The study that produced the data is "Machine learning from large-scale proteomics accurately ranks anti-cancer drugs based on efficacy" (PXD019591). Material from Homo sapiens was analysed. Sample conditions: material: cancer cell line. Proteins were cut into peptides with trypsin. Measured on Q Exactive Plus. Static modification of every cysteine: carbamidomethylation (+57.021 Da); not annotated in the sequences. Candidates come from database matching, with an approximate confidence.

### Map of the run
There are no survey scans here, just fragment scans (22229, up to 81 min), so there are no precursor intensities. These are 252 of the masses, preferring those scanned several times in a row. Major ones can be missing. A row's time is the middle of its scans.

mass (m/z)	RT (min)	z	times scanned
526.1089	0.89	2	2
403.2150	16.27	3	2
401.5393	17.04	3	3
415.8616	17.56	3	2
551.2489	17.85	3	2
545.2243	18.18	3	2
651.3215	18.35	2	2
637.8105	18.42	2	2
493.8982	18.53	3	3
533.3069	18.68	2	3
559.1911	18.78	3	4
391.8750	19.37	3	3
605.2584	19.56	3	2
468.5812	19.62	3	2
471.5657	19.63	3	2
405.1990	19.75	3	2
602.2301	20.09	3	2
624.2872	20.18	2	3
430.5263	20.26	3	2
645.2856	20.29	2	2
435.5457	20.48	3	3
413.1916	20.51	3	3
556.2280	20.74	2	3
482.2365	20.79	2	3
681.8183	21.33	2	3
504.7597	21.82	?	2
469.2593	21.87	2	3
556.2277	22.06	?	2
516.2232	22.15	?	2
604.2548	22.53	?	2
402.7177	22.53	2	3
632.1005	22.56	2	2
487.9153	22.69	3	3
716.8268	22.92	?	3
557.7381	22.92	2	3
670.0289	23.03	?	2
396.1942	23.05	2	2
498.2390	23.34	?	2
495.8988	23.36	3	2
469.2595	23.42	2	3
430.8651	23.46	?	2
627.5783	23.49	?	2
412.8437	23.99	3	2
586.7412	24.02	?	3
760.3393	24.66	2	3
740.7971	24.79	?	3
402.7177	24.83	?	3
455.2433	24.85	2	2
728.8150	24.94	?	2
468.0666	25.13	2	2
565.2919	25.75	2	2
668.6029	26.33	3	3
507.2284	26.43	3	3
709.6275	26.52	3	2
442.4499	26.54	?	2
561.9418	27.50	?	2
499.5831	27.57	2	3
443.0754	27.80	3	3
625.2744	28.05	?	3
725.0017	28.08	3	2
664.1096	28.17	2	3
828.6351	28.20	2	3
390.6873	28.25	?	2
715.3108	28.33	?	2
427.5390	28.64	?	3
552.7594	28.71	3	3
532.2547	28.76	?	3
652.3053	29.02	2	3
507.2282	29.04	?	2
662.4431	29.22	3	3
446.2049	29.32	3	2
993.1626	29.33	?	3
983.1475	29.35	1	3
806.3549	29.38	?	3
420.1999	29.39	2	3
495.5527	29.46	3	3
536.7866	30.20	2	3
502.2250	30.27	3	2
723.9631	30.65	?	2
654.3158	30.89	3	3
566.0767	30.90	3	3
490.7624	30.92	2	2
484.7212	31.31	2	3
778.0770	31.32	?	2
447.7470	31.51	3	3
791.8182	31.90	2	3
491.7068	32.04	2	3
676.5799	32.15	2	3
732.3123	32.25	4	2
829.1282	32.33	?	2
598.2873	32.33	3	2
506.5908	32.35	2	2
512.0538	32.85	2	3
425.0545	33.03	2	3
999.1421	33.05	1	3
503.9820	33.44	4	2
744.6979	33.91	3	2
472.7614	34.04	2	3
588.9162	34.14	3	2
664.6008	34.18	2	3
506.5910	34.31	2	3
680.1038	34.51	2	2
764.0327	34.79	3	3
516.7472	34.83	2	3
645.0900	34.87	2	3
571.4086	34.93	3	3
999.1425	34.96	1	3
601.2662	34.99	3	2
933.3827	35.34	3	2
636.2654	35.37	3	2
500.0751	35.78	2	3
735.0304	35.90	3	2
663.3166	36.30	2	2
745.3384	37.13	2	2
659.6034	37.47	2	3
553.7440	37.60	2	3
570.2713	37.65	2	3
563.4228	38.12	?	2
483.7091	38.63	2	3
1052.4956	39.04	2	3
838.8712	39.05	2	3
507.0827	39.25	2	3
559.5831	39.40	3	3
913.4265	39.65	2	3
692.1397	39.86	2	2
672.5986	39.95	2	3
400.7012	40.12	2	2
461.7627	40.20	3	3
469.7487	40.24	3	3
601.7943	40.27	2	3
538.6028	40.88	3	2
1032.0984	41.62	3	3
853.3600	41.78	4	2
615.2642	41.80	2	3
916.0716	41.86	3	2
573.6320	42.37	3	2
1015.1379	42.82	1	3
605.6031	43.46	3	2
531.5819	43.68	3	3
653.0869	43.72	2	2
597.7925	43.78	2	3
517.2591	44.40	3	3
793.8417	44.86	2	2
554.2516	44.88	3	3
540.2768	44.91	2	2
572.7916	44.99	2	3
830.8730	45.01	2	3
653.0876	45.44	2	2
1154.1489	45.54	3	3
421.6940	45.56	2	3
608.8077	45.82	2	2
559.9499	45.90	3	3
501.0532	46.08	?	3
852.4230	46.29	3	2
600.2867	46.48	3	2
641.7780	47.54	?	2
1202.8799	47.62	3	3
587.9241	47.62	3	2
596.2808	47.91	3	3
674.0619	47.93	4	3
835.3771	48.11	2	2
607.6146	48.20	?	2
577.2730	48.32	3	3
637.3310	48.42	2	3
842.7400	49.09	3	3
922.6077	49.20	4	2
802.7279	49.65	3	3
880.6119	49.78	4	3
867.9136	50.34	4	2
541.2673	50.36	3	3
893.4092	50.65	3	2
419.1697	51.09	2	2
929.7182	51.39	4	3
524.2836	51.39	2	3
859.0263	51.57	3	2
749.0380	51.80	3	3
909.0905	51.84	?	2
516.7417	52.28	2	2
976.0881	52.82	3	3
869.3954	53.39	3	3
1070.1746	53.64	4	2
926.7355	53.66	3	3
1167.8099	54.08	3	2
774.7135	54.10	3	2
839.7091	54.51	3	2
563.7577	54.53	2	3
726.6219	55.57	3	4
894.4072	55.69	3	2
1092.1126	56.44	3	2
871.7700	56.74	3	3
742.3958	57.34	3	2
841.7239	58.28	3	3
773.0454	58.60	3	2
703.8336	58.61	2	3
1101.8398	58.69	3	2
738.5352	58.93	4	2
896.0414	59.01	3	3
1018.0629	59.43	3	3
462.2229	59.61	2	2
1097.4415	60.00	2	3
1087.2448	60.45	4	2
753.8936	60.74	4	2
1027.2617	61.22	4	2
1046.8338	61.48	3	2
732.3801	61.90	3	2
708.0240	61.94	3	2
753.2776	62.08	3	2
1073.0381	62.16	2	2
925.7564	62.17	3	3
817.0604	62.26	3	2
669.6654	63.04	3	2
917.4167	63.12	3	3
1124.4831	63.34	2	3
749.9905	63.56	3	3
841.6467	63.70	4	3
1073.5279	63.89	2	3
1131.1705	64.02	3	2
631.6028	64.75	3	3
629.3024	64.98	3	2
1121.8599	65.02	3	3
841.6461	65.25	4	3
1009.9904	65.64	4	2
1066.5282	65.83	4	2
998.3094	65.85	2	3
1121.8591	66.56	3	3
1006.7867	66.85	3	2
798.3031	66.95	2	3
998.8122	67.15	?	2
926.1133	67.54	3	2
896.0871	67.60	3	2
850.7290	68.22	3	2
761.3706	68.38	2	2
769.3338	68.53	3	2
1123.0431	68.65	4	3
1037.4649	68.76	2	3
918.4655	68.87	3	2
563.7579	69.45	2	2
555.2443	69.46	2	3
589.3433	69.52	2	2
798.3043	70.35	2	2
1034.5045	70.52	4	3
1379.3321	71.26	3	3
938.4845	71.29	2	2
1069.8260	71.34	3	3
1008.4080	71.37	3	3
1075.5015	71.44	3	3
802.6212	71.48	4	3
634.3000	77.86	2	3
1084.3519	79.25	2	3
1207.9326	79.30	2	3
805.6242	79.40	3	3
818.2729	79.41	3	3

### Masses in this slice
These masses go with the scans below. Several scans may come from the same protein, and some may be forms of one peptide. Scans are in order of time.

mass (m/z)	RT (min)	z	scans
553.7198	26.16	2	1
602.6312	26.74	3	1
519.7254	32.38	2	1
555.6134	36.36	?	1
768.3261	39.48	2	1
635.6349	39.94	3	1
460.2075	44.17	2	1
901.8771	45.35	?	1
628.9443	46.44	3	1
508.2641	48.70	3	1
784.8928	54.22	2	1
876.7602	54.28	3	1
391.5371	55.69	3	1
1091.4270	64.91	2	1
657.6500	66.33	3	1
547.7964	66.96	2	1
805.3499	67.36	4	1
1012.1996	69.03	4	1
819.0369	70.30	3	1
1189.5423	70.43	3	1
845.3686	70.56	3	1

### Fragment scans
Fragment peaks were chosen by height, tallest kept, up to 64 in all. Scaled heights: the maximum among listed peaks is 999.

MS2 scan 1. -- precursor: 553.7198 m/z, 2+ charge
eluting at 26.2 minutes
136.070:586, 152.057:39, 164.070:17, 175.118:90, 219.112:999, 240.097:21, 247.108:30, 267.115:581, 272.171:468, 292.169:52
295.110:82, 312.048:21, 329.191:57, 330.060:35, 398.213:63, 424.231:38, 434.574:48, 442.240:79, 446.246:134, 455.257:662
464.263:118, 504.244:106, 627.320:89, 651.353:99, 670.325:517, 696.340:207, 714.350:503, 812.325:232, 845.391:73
Assigned peaks: [(175.118, "y1 +R"), (272.171, "y2 +P"), (812.325, "y7"), (295.110, "b2 +YM"), (442.240, "y4-H3PO4"), (627.320, "y6-H3PO4"), (714.350, "y7-H3PO4"), (845.391, "y8-H3PO4"), (267.115, "a2")]
Peptide: YMSGQTS(+79.97)PR (probable, 95%)

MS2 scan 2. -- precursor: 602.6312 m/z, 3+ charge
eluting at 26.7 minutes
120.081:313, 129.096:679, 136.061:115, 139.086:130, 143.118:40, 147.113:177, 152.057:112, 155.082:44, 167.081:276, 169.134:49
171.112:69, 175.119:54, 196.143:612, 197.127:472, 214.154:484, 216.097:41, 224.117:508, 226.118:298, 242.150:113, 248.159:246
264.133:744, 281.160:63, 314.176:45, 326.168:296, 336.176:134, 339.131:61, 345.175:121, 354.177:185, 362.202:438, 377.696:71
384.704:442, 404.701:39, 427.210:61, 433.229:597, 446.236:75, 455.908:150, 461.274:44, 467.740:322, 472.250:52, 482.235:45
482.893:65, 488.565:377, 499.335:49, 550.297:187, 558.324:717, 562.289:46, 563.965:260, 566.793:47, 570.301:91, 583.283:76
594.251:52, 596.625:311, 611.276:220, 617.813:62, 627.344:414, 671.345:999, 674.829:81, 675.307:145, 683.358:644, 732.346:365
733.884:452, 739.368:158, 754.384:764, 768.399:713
Assigned peaks: [(147.113, "y1 +K"), (248.159, "y2 +T"), (362.202, "y3 +N"), (461.274, "y4 +V"), (558.324, "y5 +P"), (427.210, "y7 2+ +KS(+79.97)"), (732.346, "y12 2+"), (488.565, "y12 3+"), (242.150, "b2 +QI"), (345.175, "y3-NH3"), (627.344, "y6-H3PO4"), (314.176, "y6-H3PO4 2+"), (611.276, "y10-NH3 2+"), (675.307, "y11-NH3 2+"), (683.358, "y12-H3PO4 2+"), (733.884, "y13-H3PO4 2+"), (326.168, "b3-NH3"), (550.297, "b5-H2O"), (214.154, "a2"), (596.625, "precursor-H2O 3+"), (354.177, "internal PQQ"), (482.235, "internal PQQQ"), (739.368, "internal PQQQEK")]
Peptide: QITPQQQEKS(+79.97)PVNTK (confident, 99%)

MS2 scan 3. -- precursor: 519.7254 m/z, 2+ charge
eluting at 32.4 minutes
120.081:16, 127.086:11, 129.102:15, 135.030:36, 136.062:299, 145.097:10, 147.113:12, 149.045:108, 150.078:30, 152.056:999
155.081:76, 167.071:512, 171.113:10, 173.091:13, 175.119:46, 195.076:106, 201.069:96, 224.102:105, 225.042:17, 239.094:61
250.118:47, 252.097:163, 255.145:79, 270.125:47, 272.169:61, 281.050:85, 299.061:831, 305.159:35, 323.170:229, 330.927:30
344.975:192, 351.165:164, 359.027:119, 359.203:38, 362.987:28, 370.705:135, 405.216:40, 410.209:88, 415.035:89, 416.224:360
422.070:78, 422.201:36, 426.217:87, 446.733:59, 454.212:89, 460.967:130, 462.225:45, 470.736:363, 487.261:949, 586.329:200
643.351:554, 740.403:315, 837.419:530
Assigned peaks: [(175.119, "y1 +R"), (272.169, "y2 +P"), (359.203, "y3 +S"), (416.224, "y4 +G"), (487.261, "y5 +A"), (586.329, "y6 +V"), (643.351, "y7 +G"), (740.403, "y8 +P"), (370.705, "y8 2+"), (255.145, "y2-NH3"), (405.216, "y9-H3PO4 2+"), (201.069, "b2-H3PO4"), (470.736, "precursor-H3PO4 2+")]
Peptide: MS(+79.97)PGVAGSPR (confident, 99%)

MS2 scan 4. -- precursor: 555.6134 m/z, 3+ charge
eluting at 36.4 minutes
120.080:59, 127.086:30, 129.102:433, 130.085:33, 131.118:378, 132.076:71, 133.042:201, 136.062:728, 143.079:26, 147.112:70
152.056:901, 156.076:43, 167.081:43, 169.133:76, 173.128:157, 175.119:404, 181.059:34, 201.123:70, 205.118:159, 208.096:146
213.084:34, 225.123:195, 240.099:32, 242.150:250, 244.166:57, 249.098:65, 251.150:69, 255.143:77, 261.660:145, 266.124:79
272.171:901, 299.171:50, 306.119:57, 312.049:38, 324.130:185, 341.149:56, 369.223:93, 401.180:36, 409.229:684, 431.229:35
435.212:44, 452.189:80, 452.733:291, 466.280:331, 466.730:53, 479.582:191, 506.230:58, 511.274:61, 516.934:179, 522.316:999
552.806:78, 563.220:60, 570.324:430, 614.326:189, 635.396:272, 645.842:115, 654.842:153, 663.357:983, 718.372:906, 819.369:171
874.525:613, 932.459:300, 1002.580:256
Assigned peaks: [(175.119, "y1 +R"), (272.171, "y2 +P"), (409.229, "y3 +H"), (205.118, "y3 2+"), (522.316, "y4 +I"), (261.660, "y4 2+"), (635.396, "y5 +I"), (242.150, "b2 +LQ"), (299.171, "b3 +G"), (255.143, "y2-NH3"), (874.525, "y8-H3PO4"), (1002.580, "y9-H3PO4"), (570.324, "y10-H3PO4 2+"), (663.357, "y12-H3PO4 2+"), (225.123, "b2-NH3"), (819.369, "b8-H3PO4"), (932.459, "b9-H3PO4"), (466.730, "b9-H3PO4 2+"), (251.150, "internal IH"), (266.124, "internal HQ"), (306.119, "internal GEH-H2O"), (324.130, "internal GEH"), (452.189, "internal QGEH")]
Peptide: LQGEHQGS(+79.97)LIIHPR (confident, 99%)

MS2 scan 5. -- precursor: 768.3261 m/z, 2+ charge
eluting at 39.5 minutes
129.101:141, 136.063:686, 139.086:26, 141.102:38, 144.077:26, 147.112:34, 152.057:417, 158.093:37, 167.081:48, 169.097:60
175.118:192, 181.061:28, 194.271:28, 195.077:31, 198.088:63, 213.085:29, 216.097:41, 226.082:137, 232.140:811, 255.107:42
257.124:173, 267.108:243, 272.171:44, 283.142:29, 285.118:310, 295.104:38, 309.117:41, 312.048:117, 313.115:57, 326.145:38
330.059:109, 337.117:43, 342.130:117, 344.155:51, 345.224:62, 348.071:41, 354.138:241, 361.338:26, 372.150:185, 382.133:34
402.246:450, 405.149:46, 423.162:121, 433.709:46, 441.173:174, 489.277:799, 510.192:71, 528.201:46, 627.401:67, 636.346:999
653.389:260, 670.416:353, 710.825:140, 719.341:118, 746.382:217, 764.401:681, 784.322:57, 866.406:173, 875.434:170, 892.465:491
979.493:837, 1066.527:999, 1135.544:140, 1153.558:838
Assigned peaks: [(175.118, "y1 +R"), (232.140, "y2 +G"), (345.224, "y3 +I"), (402.246, "y4 +G"), (489.277, "y5 +S"), (636.346, "y6 +F"), (764.401, "y7 +Q"), (892.465, "y8 +Q"), (979.493, "y9 +S"), (1066.527, "y10 +S"), (1153.558, "y11 +S"), (158.093, "y1-NH3"), (875.434, "y8-NH3"), (1135.544, "y11-H2O"), (285.118, "b3-H3PO4"), (372.150, "b4-H3PO4"), (719.341, "precursor-H3PO4 2+"), (198.088, "internal QS-H2O"), (216.097, "internal QS"), (257.124, "internal QQ"), (326.145, "internal SQQ-H2O"), (344.155, "internal SQQ")]
Peptide: SS(+79.97)QSSSQQFSGIGR (possible, 60%); alternatively S(+79.97)SQSSSQQFSGIGR (unlikely, 35%)
Same sequence; the site is what is uncertain.

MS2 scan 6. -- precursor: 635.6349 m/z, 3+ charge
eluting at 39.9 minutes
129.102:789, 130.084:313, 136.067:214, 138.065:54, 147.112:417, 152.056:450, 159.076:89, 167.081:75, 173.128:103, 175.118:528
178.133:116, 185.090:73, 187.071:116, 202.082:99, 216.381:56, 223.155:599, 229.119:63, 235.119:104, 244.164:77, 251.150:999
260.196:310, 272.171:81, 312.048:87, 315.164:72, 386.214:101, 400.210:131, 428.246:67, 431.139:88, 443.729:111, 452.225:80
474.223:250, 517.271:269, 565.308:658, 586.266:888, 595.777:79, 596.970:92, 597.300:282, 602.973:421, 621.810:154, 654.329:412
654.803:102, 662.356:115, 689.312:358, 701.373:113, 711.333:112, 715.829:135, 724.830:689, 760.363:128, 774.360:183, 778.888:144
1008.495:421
Assigned peaks: [(147.112, "y1 +K"), (260.196, "y2 +L"), (597.300, "y5 +S(+79.97)AV"), (251.150, "b2 +HL"), (452.225, "b4 +SN"), (565.308, "b5 +L"), (662.356, "b6 +P"), (400.210, "b7 2+ +H"), (443.729, "b8 2+ +S"), (654.803, "b12 2+"), (129.102, "y1-H2O"), (130.084, "y1-NH3"), (1008.495, "y10-H3PO4"), (621.810, "y12-H3PO4 2+"), (778.888, "y15-H3PO4 2+"), (689.312, "b13-H3PO4 2+"), (724.830, "b14-H3PO4 2+"), (774.360, "b15-H3PO4 2+"), (223.155, "a2"), (602.973, "precursor-H3PO4 3+"), (202.082, "internal SN"), (235.119, "internal PH"), (315.164, "internal LSN")]
Peptide: HLSNLPHSGYSDS(+79.97)AVLK (probable, 95%)

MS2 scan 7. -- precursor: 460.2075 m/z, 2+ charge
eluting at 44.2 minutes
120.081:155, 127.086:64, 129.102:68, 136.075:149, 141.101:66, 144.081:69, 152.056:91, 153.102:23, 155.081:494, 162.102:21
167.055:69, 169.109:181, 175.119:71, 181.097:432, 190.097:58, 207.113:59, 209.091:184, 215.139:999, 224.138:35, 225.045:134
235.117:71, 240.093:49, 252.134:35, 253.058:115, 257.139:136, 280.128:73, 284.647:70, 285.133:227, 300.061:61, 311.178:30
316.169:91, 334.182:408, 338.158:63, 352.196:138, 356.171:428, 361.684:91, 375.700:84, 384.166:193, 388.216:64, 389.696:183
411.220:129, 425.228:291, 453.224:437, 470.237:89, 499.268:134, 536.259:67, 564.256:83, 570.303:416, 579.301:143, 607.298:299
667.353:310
Assigned peaks: [(215.139, "y2 +PV"), (352.196, "y3 +H"), (499.268, "y4 +F"), (570.303, "y5 +A"), (667.353, "y6 +P"), (334.182, "y6 2+"), (253.058, "b2 +AT(+79.97)"), (375.700, "y7-H3PO4 2+"), (155.081, "b2-H3PO4"), (252.134, "b3-H3PO4"), (470.237, "b5-H3PO4"), (607.298, "b6-H3PO4"), (411.220, "precursor-H3PO4 2+"), (235.117, "internal HP"), (257.139, "internal FH-CO"), (285.133, "internal FH"), (356.171, "internal AFH"), (453.224, "internal PAFH"), (120.081, "immonium F")]
Peptide: AT(+79.97)PAFHPV (confident, 99%)

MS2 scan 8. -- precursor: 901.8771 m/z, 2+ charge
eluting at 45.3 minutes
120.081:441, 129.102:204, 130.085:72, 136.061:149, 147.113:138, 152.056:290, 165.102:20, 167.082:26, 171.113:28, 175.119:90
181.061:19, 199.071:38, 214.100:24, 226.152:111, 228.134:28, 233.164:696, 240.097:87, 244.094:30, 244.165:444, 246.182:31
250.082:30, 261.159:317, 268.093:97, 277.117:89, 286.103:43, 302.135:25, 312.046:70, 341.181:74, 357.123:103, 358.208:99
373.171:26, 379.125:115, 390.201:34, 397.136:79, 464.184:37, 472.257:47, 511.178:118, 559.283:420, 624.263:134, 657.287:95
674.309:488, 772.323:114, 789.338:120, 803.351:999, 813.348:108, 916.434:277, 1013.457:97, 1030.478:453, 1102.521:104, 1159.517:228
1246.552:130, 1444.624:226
Assigned peaks: [(147.113, "y1 +K"), (244.165, "y2 +P"), (358.208, "y3 +N"), (559.283, "y5 +SN"), (674.309, "y6 +D"), (803.351, "y7 +E"), (916.434, "y8 +I"), (1030.478, "y9 +N"), (1159.517, "y10 +E"), (1246.552, "y11 +S"), (261.159, "b2 +LF"), (390.201, "b3 +E"), (129.102, "y1-H2O"), (130.085, "y1-NH3"), (341.181, "y3-NH3"), (657.287, "y6-NH3"), (1013.457, "y9-NH3"), (1444.624, "y13-H3PO4"), (789.338, "b7-H3PO4"), (233.164, "a2"), (228.134, "internal NI"), (244.094, "internal EN"), (277.117, "internal FE"), (120.081, "immonium F")]
Peptide: LFES(+79.97)SENIEDSNNPK (confident, 99%)

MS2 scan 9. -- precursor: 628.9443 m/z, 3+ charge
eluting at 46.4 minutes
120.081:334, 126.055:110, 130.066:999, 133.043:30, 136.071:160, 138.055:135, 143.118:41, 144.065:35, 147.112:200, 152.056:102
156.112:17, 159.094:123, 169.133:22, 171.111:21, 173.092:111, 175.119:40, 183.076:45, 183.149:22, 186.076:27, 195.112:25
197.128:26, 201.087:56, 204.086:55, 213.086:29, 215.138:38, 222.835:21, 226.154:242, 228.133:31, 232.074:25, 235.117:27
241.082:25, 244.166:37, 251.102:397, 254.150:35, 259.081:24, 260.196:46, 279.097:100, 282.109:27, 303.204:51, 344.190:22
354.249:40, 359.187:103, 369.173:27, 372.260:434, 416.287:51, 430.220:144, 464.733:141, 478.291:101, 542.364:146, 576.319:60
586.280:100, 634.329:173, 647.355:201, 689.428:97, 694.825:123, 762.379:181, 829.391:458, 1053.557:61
Assigned peaks: [(147.112, "y1 +K"), (303.204, "y3 +GV"), (416.287, "y4 +L"), (576.319, "y5 +C"), (647.355, "y6 +A"), (762.379, "y7 +D"), (430.220, "y8 2+ +P"), (586.280, "b5"), (464.733, "y9-H3PO4 2+"), (120.081, "b2-H2O 2+"), (369.173, "b3-NH3"), (133.043, "immonium C(cam)"), (159.094, "immonium W")]
Peptide: KQEAESWS(+79.97)PDACLGVK (probable, 85%); alternatively KQEAES(+79.97)WSPDACLGVK (unlikely, 10%)
Same sequence; the site is what is uncertain.

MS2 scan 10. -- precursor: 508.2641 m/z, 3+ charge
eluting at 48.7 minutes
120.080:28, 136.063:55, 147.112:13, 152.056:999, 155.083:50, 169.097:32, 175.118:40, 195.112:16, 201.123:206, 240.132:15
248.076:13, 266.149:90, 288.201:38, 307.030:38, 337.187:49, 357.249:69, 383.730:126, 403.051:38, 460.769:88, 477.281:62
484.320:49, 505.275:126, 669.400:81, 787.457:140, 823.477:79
Assigned peaks: [(175.118, "y1 +R"), (288.201, "y2 +L"), (169.097, "b2 +PA"), (240.132, "b3 +A"), (337.187, "b4 +P"), (505.275, "b6 +PA"), (484.320, "y4-H3PO4"), (669.400, "y6-H3PO4"), (383.730, "y7-H3PO4 2+"), (823.477, "y8-H3PO4"), (460.769, "y9-H3PO4 2+"), (477.281, "a6"), (266.149, "internal APP")]
Peptide: PAAPPAPGPGQLT(+79.97)LR (confident, 99%)

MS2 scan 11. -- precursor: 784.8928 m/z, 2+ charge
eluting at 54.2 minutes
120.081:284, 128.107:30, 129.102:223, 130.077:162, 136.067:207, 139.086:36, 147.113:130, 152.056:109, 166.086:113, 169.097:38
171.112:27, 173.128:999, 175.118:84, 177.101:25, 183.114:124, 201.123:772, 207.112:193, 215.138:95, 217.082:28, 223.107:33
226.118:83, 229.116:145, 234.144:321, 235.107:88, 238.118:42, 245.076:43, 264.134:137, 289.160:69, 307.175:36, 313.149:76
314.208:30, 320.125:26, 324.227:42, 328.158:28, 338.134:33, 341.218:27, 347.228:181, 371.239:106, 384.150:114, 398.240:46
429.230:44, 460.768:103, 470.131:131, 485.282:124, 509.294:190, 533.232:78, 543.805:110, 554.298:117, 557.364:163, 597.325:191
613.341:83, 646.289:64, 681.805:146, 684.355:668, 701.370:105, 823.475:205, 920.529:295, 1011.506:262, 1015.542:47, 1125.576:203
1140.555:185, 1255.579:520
Assigned peaks: [(147.113, "y1 +K"), (234.144, "y2 +S"), (347.228, "y3 +L"), (597.325, "y5 +SY"), (684.355, "y6 +S"), (1011.506, "y9 +NNV"), (1140.555, "y10 +E"), (1255.579, "y11 +D"), (201.123, "b2 +SL"), (314.208, "b3 +L"), (429.230, "b4 +D"), (129.102, "y1-H2O"), (183.114, "b2-H2O"), (173.128, "a2"), (217.082, "internal DE-CO"), (229.116, "internal LD"), (245.076, "internal DE"), (320.125, "internal SSY-H2O"), (328.158, "internal NNV"), (338.134, "internal SSY")]
Peptide: SLLDENNVSSYLSK (confident, 99%)

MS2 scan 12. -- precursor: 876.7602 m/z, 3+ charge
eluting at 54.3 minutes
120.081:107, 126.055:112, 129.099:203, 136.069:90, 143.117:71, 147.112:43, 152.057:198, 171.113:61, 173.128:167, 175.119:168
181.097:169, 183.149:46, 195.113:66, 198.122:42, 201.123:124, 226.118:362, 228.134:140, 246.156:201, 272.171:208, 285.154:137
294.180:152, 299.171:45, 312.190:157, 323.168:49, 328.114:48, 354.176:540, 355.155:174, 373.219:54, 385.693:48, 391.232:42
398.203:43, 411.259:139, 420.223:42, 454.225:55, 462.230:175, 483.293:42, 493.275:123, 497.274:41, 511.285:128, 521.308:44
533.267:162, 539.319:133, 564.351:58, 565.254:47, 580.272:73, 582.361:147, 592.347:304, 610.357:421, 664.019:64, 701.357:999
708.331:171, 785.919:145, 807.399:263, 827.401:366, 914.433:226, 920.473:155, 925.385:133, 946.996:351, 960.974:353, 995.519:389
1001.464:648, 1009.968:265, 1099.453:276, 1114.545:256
Assigned peaks: [(175.119, "y1 +R"), (246.156, "y2 +A"), (462.230, "y4 +SE"), (533.267, "y5 +A"), (701.357, "y7 +PA"), (925.385, "y9 +GS(+79.97)"), (1099.453, "y11 +SS"), (1009.968, "y19 2+"), (398.203, "b5"), (511.285, "b6 +L"), (610.357, "b7 +V"), (385.693, "y8-H3PO4 2+"), (827.401, "y9-H3PO4"), (914.433, "y10-H3PO4"), (1001.464, "y11-H3PO4"), (1114.545, "y12-H3PO4"), (960.974, "y19-H3PO4 2+"), (493.275, "b6-H2O"), (592.347, "b7-H2O"), (483.293, "a6"), (582.361, "a7"), (173.128, "internal LS-CO"), (198.122, "internal PQ-CO"), (201.123, "internal LS"), (226.118, "internal PQ"), (228.134, "internal QV"), (294.180, "internal PTL-H2O"), (312.190, "internal PTL"), (354.176, "internal PQQ"), (411.259, "internal PTLV"), (580.272, "internal PQQPE"), (708.331, "internal PQQPEQ")]
Peptide: GAAPTLVPQQPEQVLSSGS(+79.97)PAASEAR (confident, 99%)

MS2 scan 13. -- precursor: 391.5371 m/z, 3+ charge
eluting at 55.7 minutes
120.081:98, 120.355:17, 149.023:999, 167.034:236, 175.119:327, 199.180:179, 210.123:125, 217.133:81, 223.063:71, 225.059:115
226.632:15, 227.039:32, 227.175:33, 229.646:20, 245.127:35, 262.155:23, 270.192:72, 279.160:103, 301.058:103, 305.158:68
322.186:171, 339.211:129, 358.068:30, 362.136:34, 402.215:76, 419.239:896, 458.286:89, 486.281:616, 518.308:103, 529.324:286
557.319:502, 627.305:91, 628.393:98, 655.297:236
Assigned peaks: [(175.119, "y1 +R"), (322.186, "y2 +F"), (419.239, "y3 +P"), (210.123, "y3 2+"), (518.308, "y4 +V"), (270.192, "b2 +RL"), (655.297, "b5 +S(+79.97)FA"), (305.158, "y2-NH3"), (402.215, "y3-NH3"), (339.211, "b3-H3PO4"), (486.281, "b4-H3PO4"), (557.319, "b5-H3PO4"), (279.160, "b5-H3PO4 2+"), (627.305, "a5"), (217.133, "internal PF-CO"), (245.127, "internal PF"), (120.081, "immonium F")]
Peptide: RLS(+79.97)FAVPFR (confident, 99%)

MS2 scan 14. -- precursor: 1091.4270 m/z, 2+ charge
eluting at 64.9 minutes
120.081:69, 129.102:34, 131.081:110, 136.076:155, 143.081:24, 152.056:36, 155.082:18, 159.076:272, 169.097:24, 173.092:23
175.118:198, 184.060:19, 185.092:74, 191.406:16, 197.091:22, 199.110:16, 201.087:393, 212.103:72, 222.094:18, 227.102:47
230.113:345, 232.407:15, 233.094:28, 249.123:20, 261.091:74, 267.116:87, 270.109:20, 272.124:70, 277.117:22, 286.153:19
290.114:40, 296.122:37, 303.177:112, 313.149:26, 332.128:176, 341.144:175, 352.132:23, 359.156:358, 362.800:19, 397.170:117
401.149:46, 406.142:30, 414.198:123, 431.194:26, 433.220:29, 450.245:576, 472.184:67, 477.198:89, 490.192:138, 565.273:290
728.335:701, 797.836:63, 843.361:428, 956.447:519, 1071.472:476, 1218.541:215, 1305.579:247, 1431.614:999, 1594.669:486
Assigned peaks: [(175.118, "y1 +R"), (303.177, "y2 +Q"), (450.245, "y3 +F"), (565.273, "y4 +D"), (728.335, "y5 +Y"), (843.361, "y6 +D"), (956.447, "y7 +L"), (1071.472, "y8 +D"), (1218.541, "y9 +F"), (1305.579, "y10 +S"), (159.076, "b2 +SA"), (230.113, "b3 +A"), (359.156, "b4 +E"), (490.192, "b5 +M"), (286.153, "y2-NH3"), (433.220, "y3-NH3"), (1431.614, "y12-H3PO4"), (1594.669, "y13-H3PO4"), (797.836, "y13-H3PO4 2+"), (212.103, "b3-H2O"), (341.144, "b4-H2O"), (472.184, "b5-H2O"), (131.081, "a2"), (143.081, "internal AA"), (173.092, "internal AE-CO"), (201.087, "internal AE"), (233.094, "internal EM-CO"), (261.091, "internal EM"), (272.124, "internal AAE"), (332.128, "internal AEM"), (352.132, "internal MYG"), (120.081, "immonium F"), (136.076, "immonium Y")]
Peptide: SAAEMYGS(+79.97)SFDLDYDFQR (confident, 98%)

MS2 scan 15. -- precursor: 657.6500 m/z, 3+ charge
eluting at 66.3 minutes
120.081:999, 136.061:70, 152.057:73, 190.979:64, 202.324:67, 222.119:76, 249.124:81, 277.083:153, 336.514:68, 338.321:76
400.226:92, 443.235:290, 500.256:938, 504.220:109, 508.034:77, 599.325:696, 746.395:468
Assigned peaks: [(443.235, "y4"), (222.119, "y4 2+"), (500.256, "y5 +G"), (599.325, "y6 +V"), (746.395, "y7 +F"), (277.083, "internal M(+15.99)E"), (120.081, "immonium F")]
Peptide: LLDM(+15.99)ELEM(+15.99)AFFVGPGNR (probable, 90%)

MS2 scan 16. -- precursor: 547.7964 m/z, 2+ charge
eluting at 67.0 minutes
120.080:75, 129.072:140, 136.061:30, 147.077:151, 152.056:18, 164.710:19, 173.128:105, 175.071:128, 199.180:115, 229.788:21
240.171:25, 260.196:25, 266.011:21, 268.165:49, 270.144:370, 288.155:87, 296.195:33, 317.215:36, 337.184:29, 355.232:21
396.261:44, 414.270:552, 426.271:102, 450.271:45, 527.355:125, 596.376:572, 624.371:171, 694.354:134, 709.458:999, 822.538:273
Assigned peaks: [(260.196, "y2 +LK"), (317.215, "y3 +G"), (414.270, "y4 +P"), (527.355, "y5 +L"), (694.354, "y6 +S(+79.97)"), (175.071, "b2 +SS"), (288.155, "b3 +L"), (396.261, "y4-H2O"), (596.376, "y6-H3PO4"), (709.458, "y7-H3PO4"), (355.232, "y7-H3PO4 2+"), (822.538, "y8-H3PO4"), (270.144, "b3-H2O"), (147.077, "a2"), (268.165, "internal LPG")]
Peptide: SSLLS(+79.97)LPGLK (confident, 99%)

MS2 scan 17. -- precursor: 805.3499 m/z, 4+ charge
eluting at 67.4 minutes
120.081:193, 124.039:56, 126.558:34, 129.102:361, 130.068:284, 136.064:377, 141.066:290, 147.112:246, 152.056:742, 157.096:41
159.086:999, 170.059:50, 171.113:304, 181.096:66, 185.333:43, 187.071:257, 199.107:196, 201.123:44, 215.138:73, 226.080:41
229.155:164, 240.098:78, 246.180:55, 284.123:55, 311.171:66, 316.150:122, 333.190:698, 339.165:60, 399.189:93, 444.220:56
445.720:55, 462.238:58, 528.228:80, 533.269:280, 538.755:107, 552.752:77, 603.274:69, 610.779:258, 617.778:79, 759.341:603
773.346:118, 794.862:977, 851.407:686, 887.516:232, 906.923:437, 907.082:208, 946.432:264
Assigned peaks: [(147.112, "y1 +K"), (333.190, "y2 +W"), (462.238, "y3 +E"), (533.269, "y4 +A"), (610.779, "y9 2+"), (187.071, "b2 +GE"), (284.123, "b3 +P"), (552.752, "b10 2+"), (129.102, "y1-H2O"), (444.220, "y3-H2O"), (759.341, "y12-H3PO4 2+"), (794.862, "y13-H3PO4 2+"), (851.407, "y14-H3PO4 2+"), (171.113, "internal PT-CO"), (181.096, "internal PT-H2O"), (199.107, "internal PT"), (399.189, "internal PTEA"), (528.228, "internal PTEAE"), (120.081, "immonium F")]
Peptide: GEPTEAEKDFWELAS(+79.97)LDCYNHLAEWK (probable, 90%)

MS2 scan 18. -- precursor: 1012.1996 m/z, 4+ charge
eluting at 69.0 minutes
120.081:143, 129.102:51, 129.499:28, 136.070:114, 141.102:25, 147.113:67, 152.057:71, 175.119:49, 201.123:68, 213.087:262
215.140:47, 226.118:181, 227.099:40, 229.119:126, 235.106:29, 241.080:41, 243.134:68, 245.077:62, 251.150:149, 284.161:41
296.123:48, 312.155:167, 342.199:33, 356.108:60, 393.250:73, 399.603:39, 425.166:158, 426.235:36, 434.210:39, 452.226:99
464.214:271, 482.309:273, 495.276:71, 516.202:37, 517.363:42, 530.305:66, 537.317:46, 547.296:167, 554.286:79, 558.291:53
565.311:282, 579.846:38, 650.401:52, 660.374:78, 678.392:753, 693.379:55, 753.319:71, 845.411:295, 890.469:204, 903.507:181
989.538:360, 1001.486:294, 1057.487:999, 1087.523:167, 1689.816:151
Assigned peaks: [(147.113, "y1 +K"), (393.250, "y3 +FV"), (530.305, "y4 +H"), (693.379, "y5 +Y"), (1689.816, "y14"), (845.411, "y14 2+"), (251.150, "b2 +LH"), (452.226, "b4 +NS"), (565.311, "b5 +I"), (678.392, "b6 +I"), (890.469, "b8 +PD"), (989.538, "b9 +V"), (495.276, "b9 2+"), (129.102, "y1-H2O"), (1057.487, "y18-H3PO4 2+"), (434.210, "b4-H2O"), (547.296, "b5-H2O"), (537.317, "a5"), (650.401, "a6"), (201.123, "internal SI"), (213.087, "internal PD"), (215.140, "internal LE-CO"), (229.119, "internal DI"), (243.134, "internal LE"), (245.077, "internal ED"), (312.155, "internal PDV"), (554.286, "internal PDVLE"), (120.081, "immonium F")]
Peptide: LHNSIIPDVLEEDEDDPES(+79.97)EPEGQDIDELYHFVK (probable, 90%)

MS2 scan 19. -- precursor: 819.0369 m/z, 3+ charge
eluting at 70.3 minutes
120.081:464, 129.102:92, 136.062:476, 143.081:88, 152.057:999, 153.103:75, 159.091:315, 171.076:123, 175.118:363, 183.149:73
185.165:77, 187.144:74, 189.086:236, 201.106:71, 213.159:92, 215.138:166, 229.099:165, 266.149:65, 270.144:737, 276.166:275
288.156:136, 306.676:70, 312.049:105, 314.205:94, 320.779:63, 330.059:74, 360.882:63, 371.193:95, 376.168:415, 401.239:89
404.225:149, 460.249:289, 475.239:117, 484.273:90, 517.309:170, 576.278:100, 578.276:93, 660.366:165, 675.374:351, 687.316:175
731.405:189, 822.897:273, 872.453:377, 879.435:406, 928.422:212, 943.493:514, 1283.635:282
Assigned peaks: [(175.118, "y1 +R"), (276.166, "y2 +T"), (404.225, "y3 +Q"), (517.309, "y4 +L"), (675.374, "y6 +GT"), (189.086, "b2 +ST"), (288.156, "b3 +V"), (401.239, "b4 +L"), (872.453, "y8-H3PO4"), (943.493, "y9-H3PO4"), (928.422, "y16-H3PO4 2+"), (171.076, "b2-H2O"), (270.144, "b3-H2O"), (484.273, "b5-H2O"), (185.165, "internal VL-CO"), (187.144, "internal LT-CO"), (201.106, "internal PM-CO"), (213.159, "internal VL"), (215.138, "internal LT"), (229.099, "internal PM"), (314.205, "internal TVL"), (376.168, "internal PMF"), (475.239, "internal PMFV"), (120.081, "immonium F")]
Peptide: STVLTPMFVET(+79.97)QAS(+79.97)QGTLQTR (probable, 90%); alternatively STVLT(+79.97)PMFVETQAS(+79.97)QGTLQTR (unlikely, 10%)
Same sequence; the site is what is uncertain.

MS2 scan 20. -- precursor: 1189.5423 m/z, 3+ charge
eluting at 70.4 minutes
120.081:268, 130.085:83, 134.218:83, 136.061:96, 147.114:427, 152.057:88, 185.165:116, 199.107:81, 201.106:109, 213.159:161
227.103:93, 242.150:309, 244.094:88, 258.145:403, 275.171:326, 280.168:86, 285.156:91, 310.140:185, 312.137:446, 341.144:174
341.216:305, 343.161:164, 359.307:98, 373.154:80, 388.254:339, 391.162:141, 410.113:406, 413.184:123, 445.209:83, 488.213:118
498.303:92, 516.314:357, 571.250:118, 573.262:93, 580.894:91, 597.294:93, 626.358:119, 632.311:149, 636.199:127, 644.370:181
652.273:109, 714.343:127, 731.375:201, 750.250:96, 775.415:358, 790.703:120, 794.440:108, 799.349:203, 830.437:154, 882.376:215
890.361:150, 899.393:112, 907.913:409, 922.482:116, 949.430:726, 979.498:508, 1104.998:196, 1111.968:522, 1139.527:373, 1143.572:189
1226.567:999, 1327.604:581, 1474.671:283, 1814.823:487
Assigned peaks: [(147.114, "y1 +K"), (275.171, "y2 +Q"), (388.254, "y3 +I"), (516.314, "y4 +Q"), (644.370, "y5 +Q"), (775.415, "y6 +M"), (922.482, "y7 +F"), (979.498, "y8 +G"), (1139.527, "y9 +C"), (1226.567, "y10 +S"), (1327.604, "y11 +T"), (1474.671, "y12 +F"), (1814.823, "y15 +PEN"), (907.913, "y15 2+"), (213.159, "b2 +VL"), (341.216, "b3 +Q"), (731.375, "b6 +FNE"), (830.437, "b7 +V"), (1143.572, "b11"), (130.085, "y1-NH3"), (258.145, "y2-NH3"), (498.303, "y4-H2O"), (899.393, "y15-NH3 2+"), (949.430, "y16-H3PO4 2+"), (714.343, "b6-NH3"), (185.165, "a2"), (199.107, "internal TP"), (227.103, "internal PE"), (242.150, "internal LQ"), (244.094, "internal NE"), (285.156, "internal NAV"), (341.144, "internal PEN"), (343.161, "internal NEV"), (391.162, "internal FNE"), (410.113, "internal PMT(+79.97)"), (488.213, "internal PENF"), (750.250, "internal PMT(+79.97)PEN"), (120.081, "immonium F")]
Peptide: VLQFNEVGANAVTPMT(+79.97)PENFTSCGFMQQIQK (likely, 75%); alternatively VLQFNEVGANAVT(+79.97)PMTPENFTSCGFMQQIQK (unlikely, 25%)
Same sequence; the site is what is uncertain.

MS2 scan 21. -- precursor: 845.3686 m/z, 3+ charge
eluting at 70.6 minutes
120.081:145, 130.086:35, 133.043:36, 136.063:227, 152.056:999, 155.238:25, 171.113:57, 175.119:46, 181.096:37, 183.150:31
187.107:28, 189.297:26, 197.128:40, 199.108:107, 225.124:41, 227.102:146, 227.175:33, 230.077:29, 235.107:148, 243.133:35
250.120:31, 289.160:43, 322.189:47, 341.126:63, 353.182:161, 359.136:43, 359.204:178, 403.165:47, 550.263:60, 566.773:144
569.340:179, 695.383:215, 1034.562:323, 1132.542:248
Assigned peaks: [(175.119, "y1 +R"), (359.204, "y3 +PS"), (569.340, "y5 +PL"), (1132.542, "y10"), (566.773, "y10 2+"), (225.124, "b2 +(-17.03)-QL"), (353.182, "b3 +Q"), (695.383, "y7-H3PO4"), (1034.562, "y10-H3PO4"), (550.263, "b5-H3PO4"), (197.128, "a2"), (171.113, "internal LG"), (181.096, "internal PT-H2O"), (199.108, "internal PT"), (227.102, "internal PE"), (243.133, "internal EL"), (341.126, "internal PTC-H2O"), (359.136, "internal PTC"), (133.043, "immonium C(cam)")]
Peptide: (-17.03)-QLQQS(+79.97)PTPTCPTPELGS(+79.97)PLPSR (likely, 70%); alternatively (-17.03)-QLQQSPT(+79.97)PTCPTPELGS(+79.97)PLPSR (unlikely, 10%); alternatively something unlisted (unlikely, 20%)
Same sequence; the site is what is uncertain.

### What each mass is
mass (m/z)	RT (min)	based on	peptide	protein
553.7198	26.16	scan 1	YMSGQTS(+79.97)PR	RABGEF1
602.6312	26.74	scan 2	QITPQQQEKS(+79.97)PVNTK	PRKDC
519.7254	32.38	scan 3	MS(+79.97)PGVAGSPR	NCOA2
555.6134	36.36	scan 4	LQGEHQGS(+79.97)LIIHPR	PTK2B
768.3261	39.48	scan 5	SS(+79.97)QSSSQQFSGIGR (site uncertain)	DDX17
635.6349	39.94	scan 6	HLSNLPHSGYSDS(+79.97)AVLK	MATR3
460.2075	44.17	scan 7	AT(+79.97)PAFHPV	ITSN2
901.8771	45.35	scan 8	LFES(+79.97)SENIEDSNNPK	EVI2B
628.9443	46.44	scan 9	KQEAESWS(+79.97)PDACLGVK (site uncertain)	RABGEF1
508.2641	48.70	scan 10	PAAPPAPGPGQLT(+79.97)LR	VAT1
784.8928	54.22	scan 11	SLLDENNVSSYLSK	PRKDC
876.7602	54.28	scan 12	GAAPTLVPQQPEQVLSSGS(+79.97)PAASEAR	IL16
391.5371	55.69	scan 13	RLS(+79.97)FAVPFR	PRKDC
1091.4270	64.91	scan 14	SAAEMYGS(+79.97)SFDLDYDFQR	a variant or close relative of HNRNPC
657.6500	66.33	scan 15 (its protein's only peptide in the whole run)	LLDM(+15.99)ELEM(+15.99)AFFVGPGNR	FAH (rests on one peptide)
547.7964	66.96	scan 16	SSLLS(+79.97)LPGLK	TBC1D10B
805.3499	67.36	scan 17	GEPTEAEKDFWELAS(+79.97)LDCYNHLAEWK	PRKDC
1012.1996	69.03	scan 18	LHNSIIPDVLEEDEDDPES(+79.97)EPEGQDIDELYHFVK	SHPRH
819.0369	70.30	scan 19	STVLTPMFVET(+79.97)QAS(+79.97)QGTLQTR (site uncertain)	PRKDC
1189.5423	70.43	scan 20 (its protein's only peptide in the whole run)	VLQFNEVGANAVTPMT(+79.97)PENFTSCGFMQQIQK (site uncertain)	SERPINB2 (rests on one peptide)
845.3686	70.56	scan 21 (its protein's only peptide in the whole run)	(-17.03)-QLQQS(+79.97)PTPTCPTPELGS(+79.97)PLPSR (uncertain)	CDAN1, if the peptide is right (rests on one peptide)

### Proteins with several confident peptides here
- Scans 1 and 9: 2 peptides of Rab5 GDP/GTP exchange factor (RABGEF1, Q9UJ41). These scans cover residues 384-408 of its 491 residues.
- Scans 2, 11, 13, 17 and 19: 5 peptides of DNA-dependent protein kinase catalytic subunit (PRKDC, P78527). These scans cover residues 891-899, 1043-1057, 2599-2619, 2984-3009 and 3305-3318 of its 4128 residues.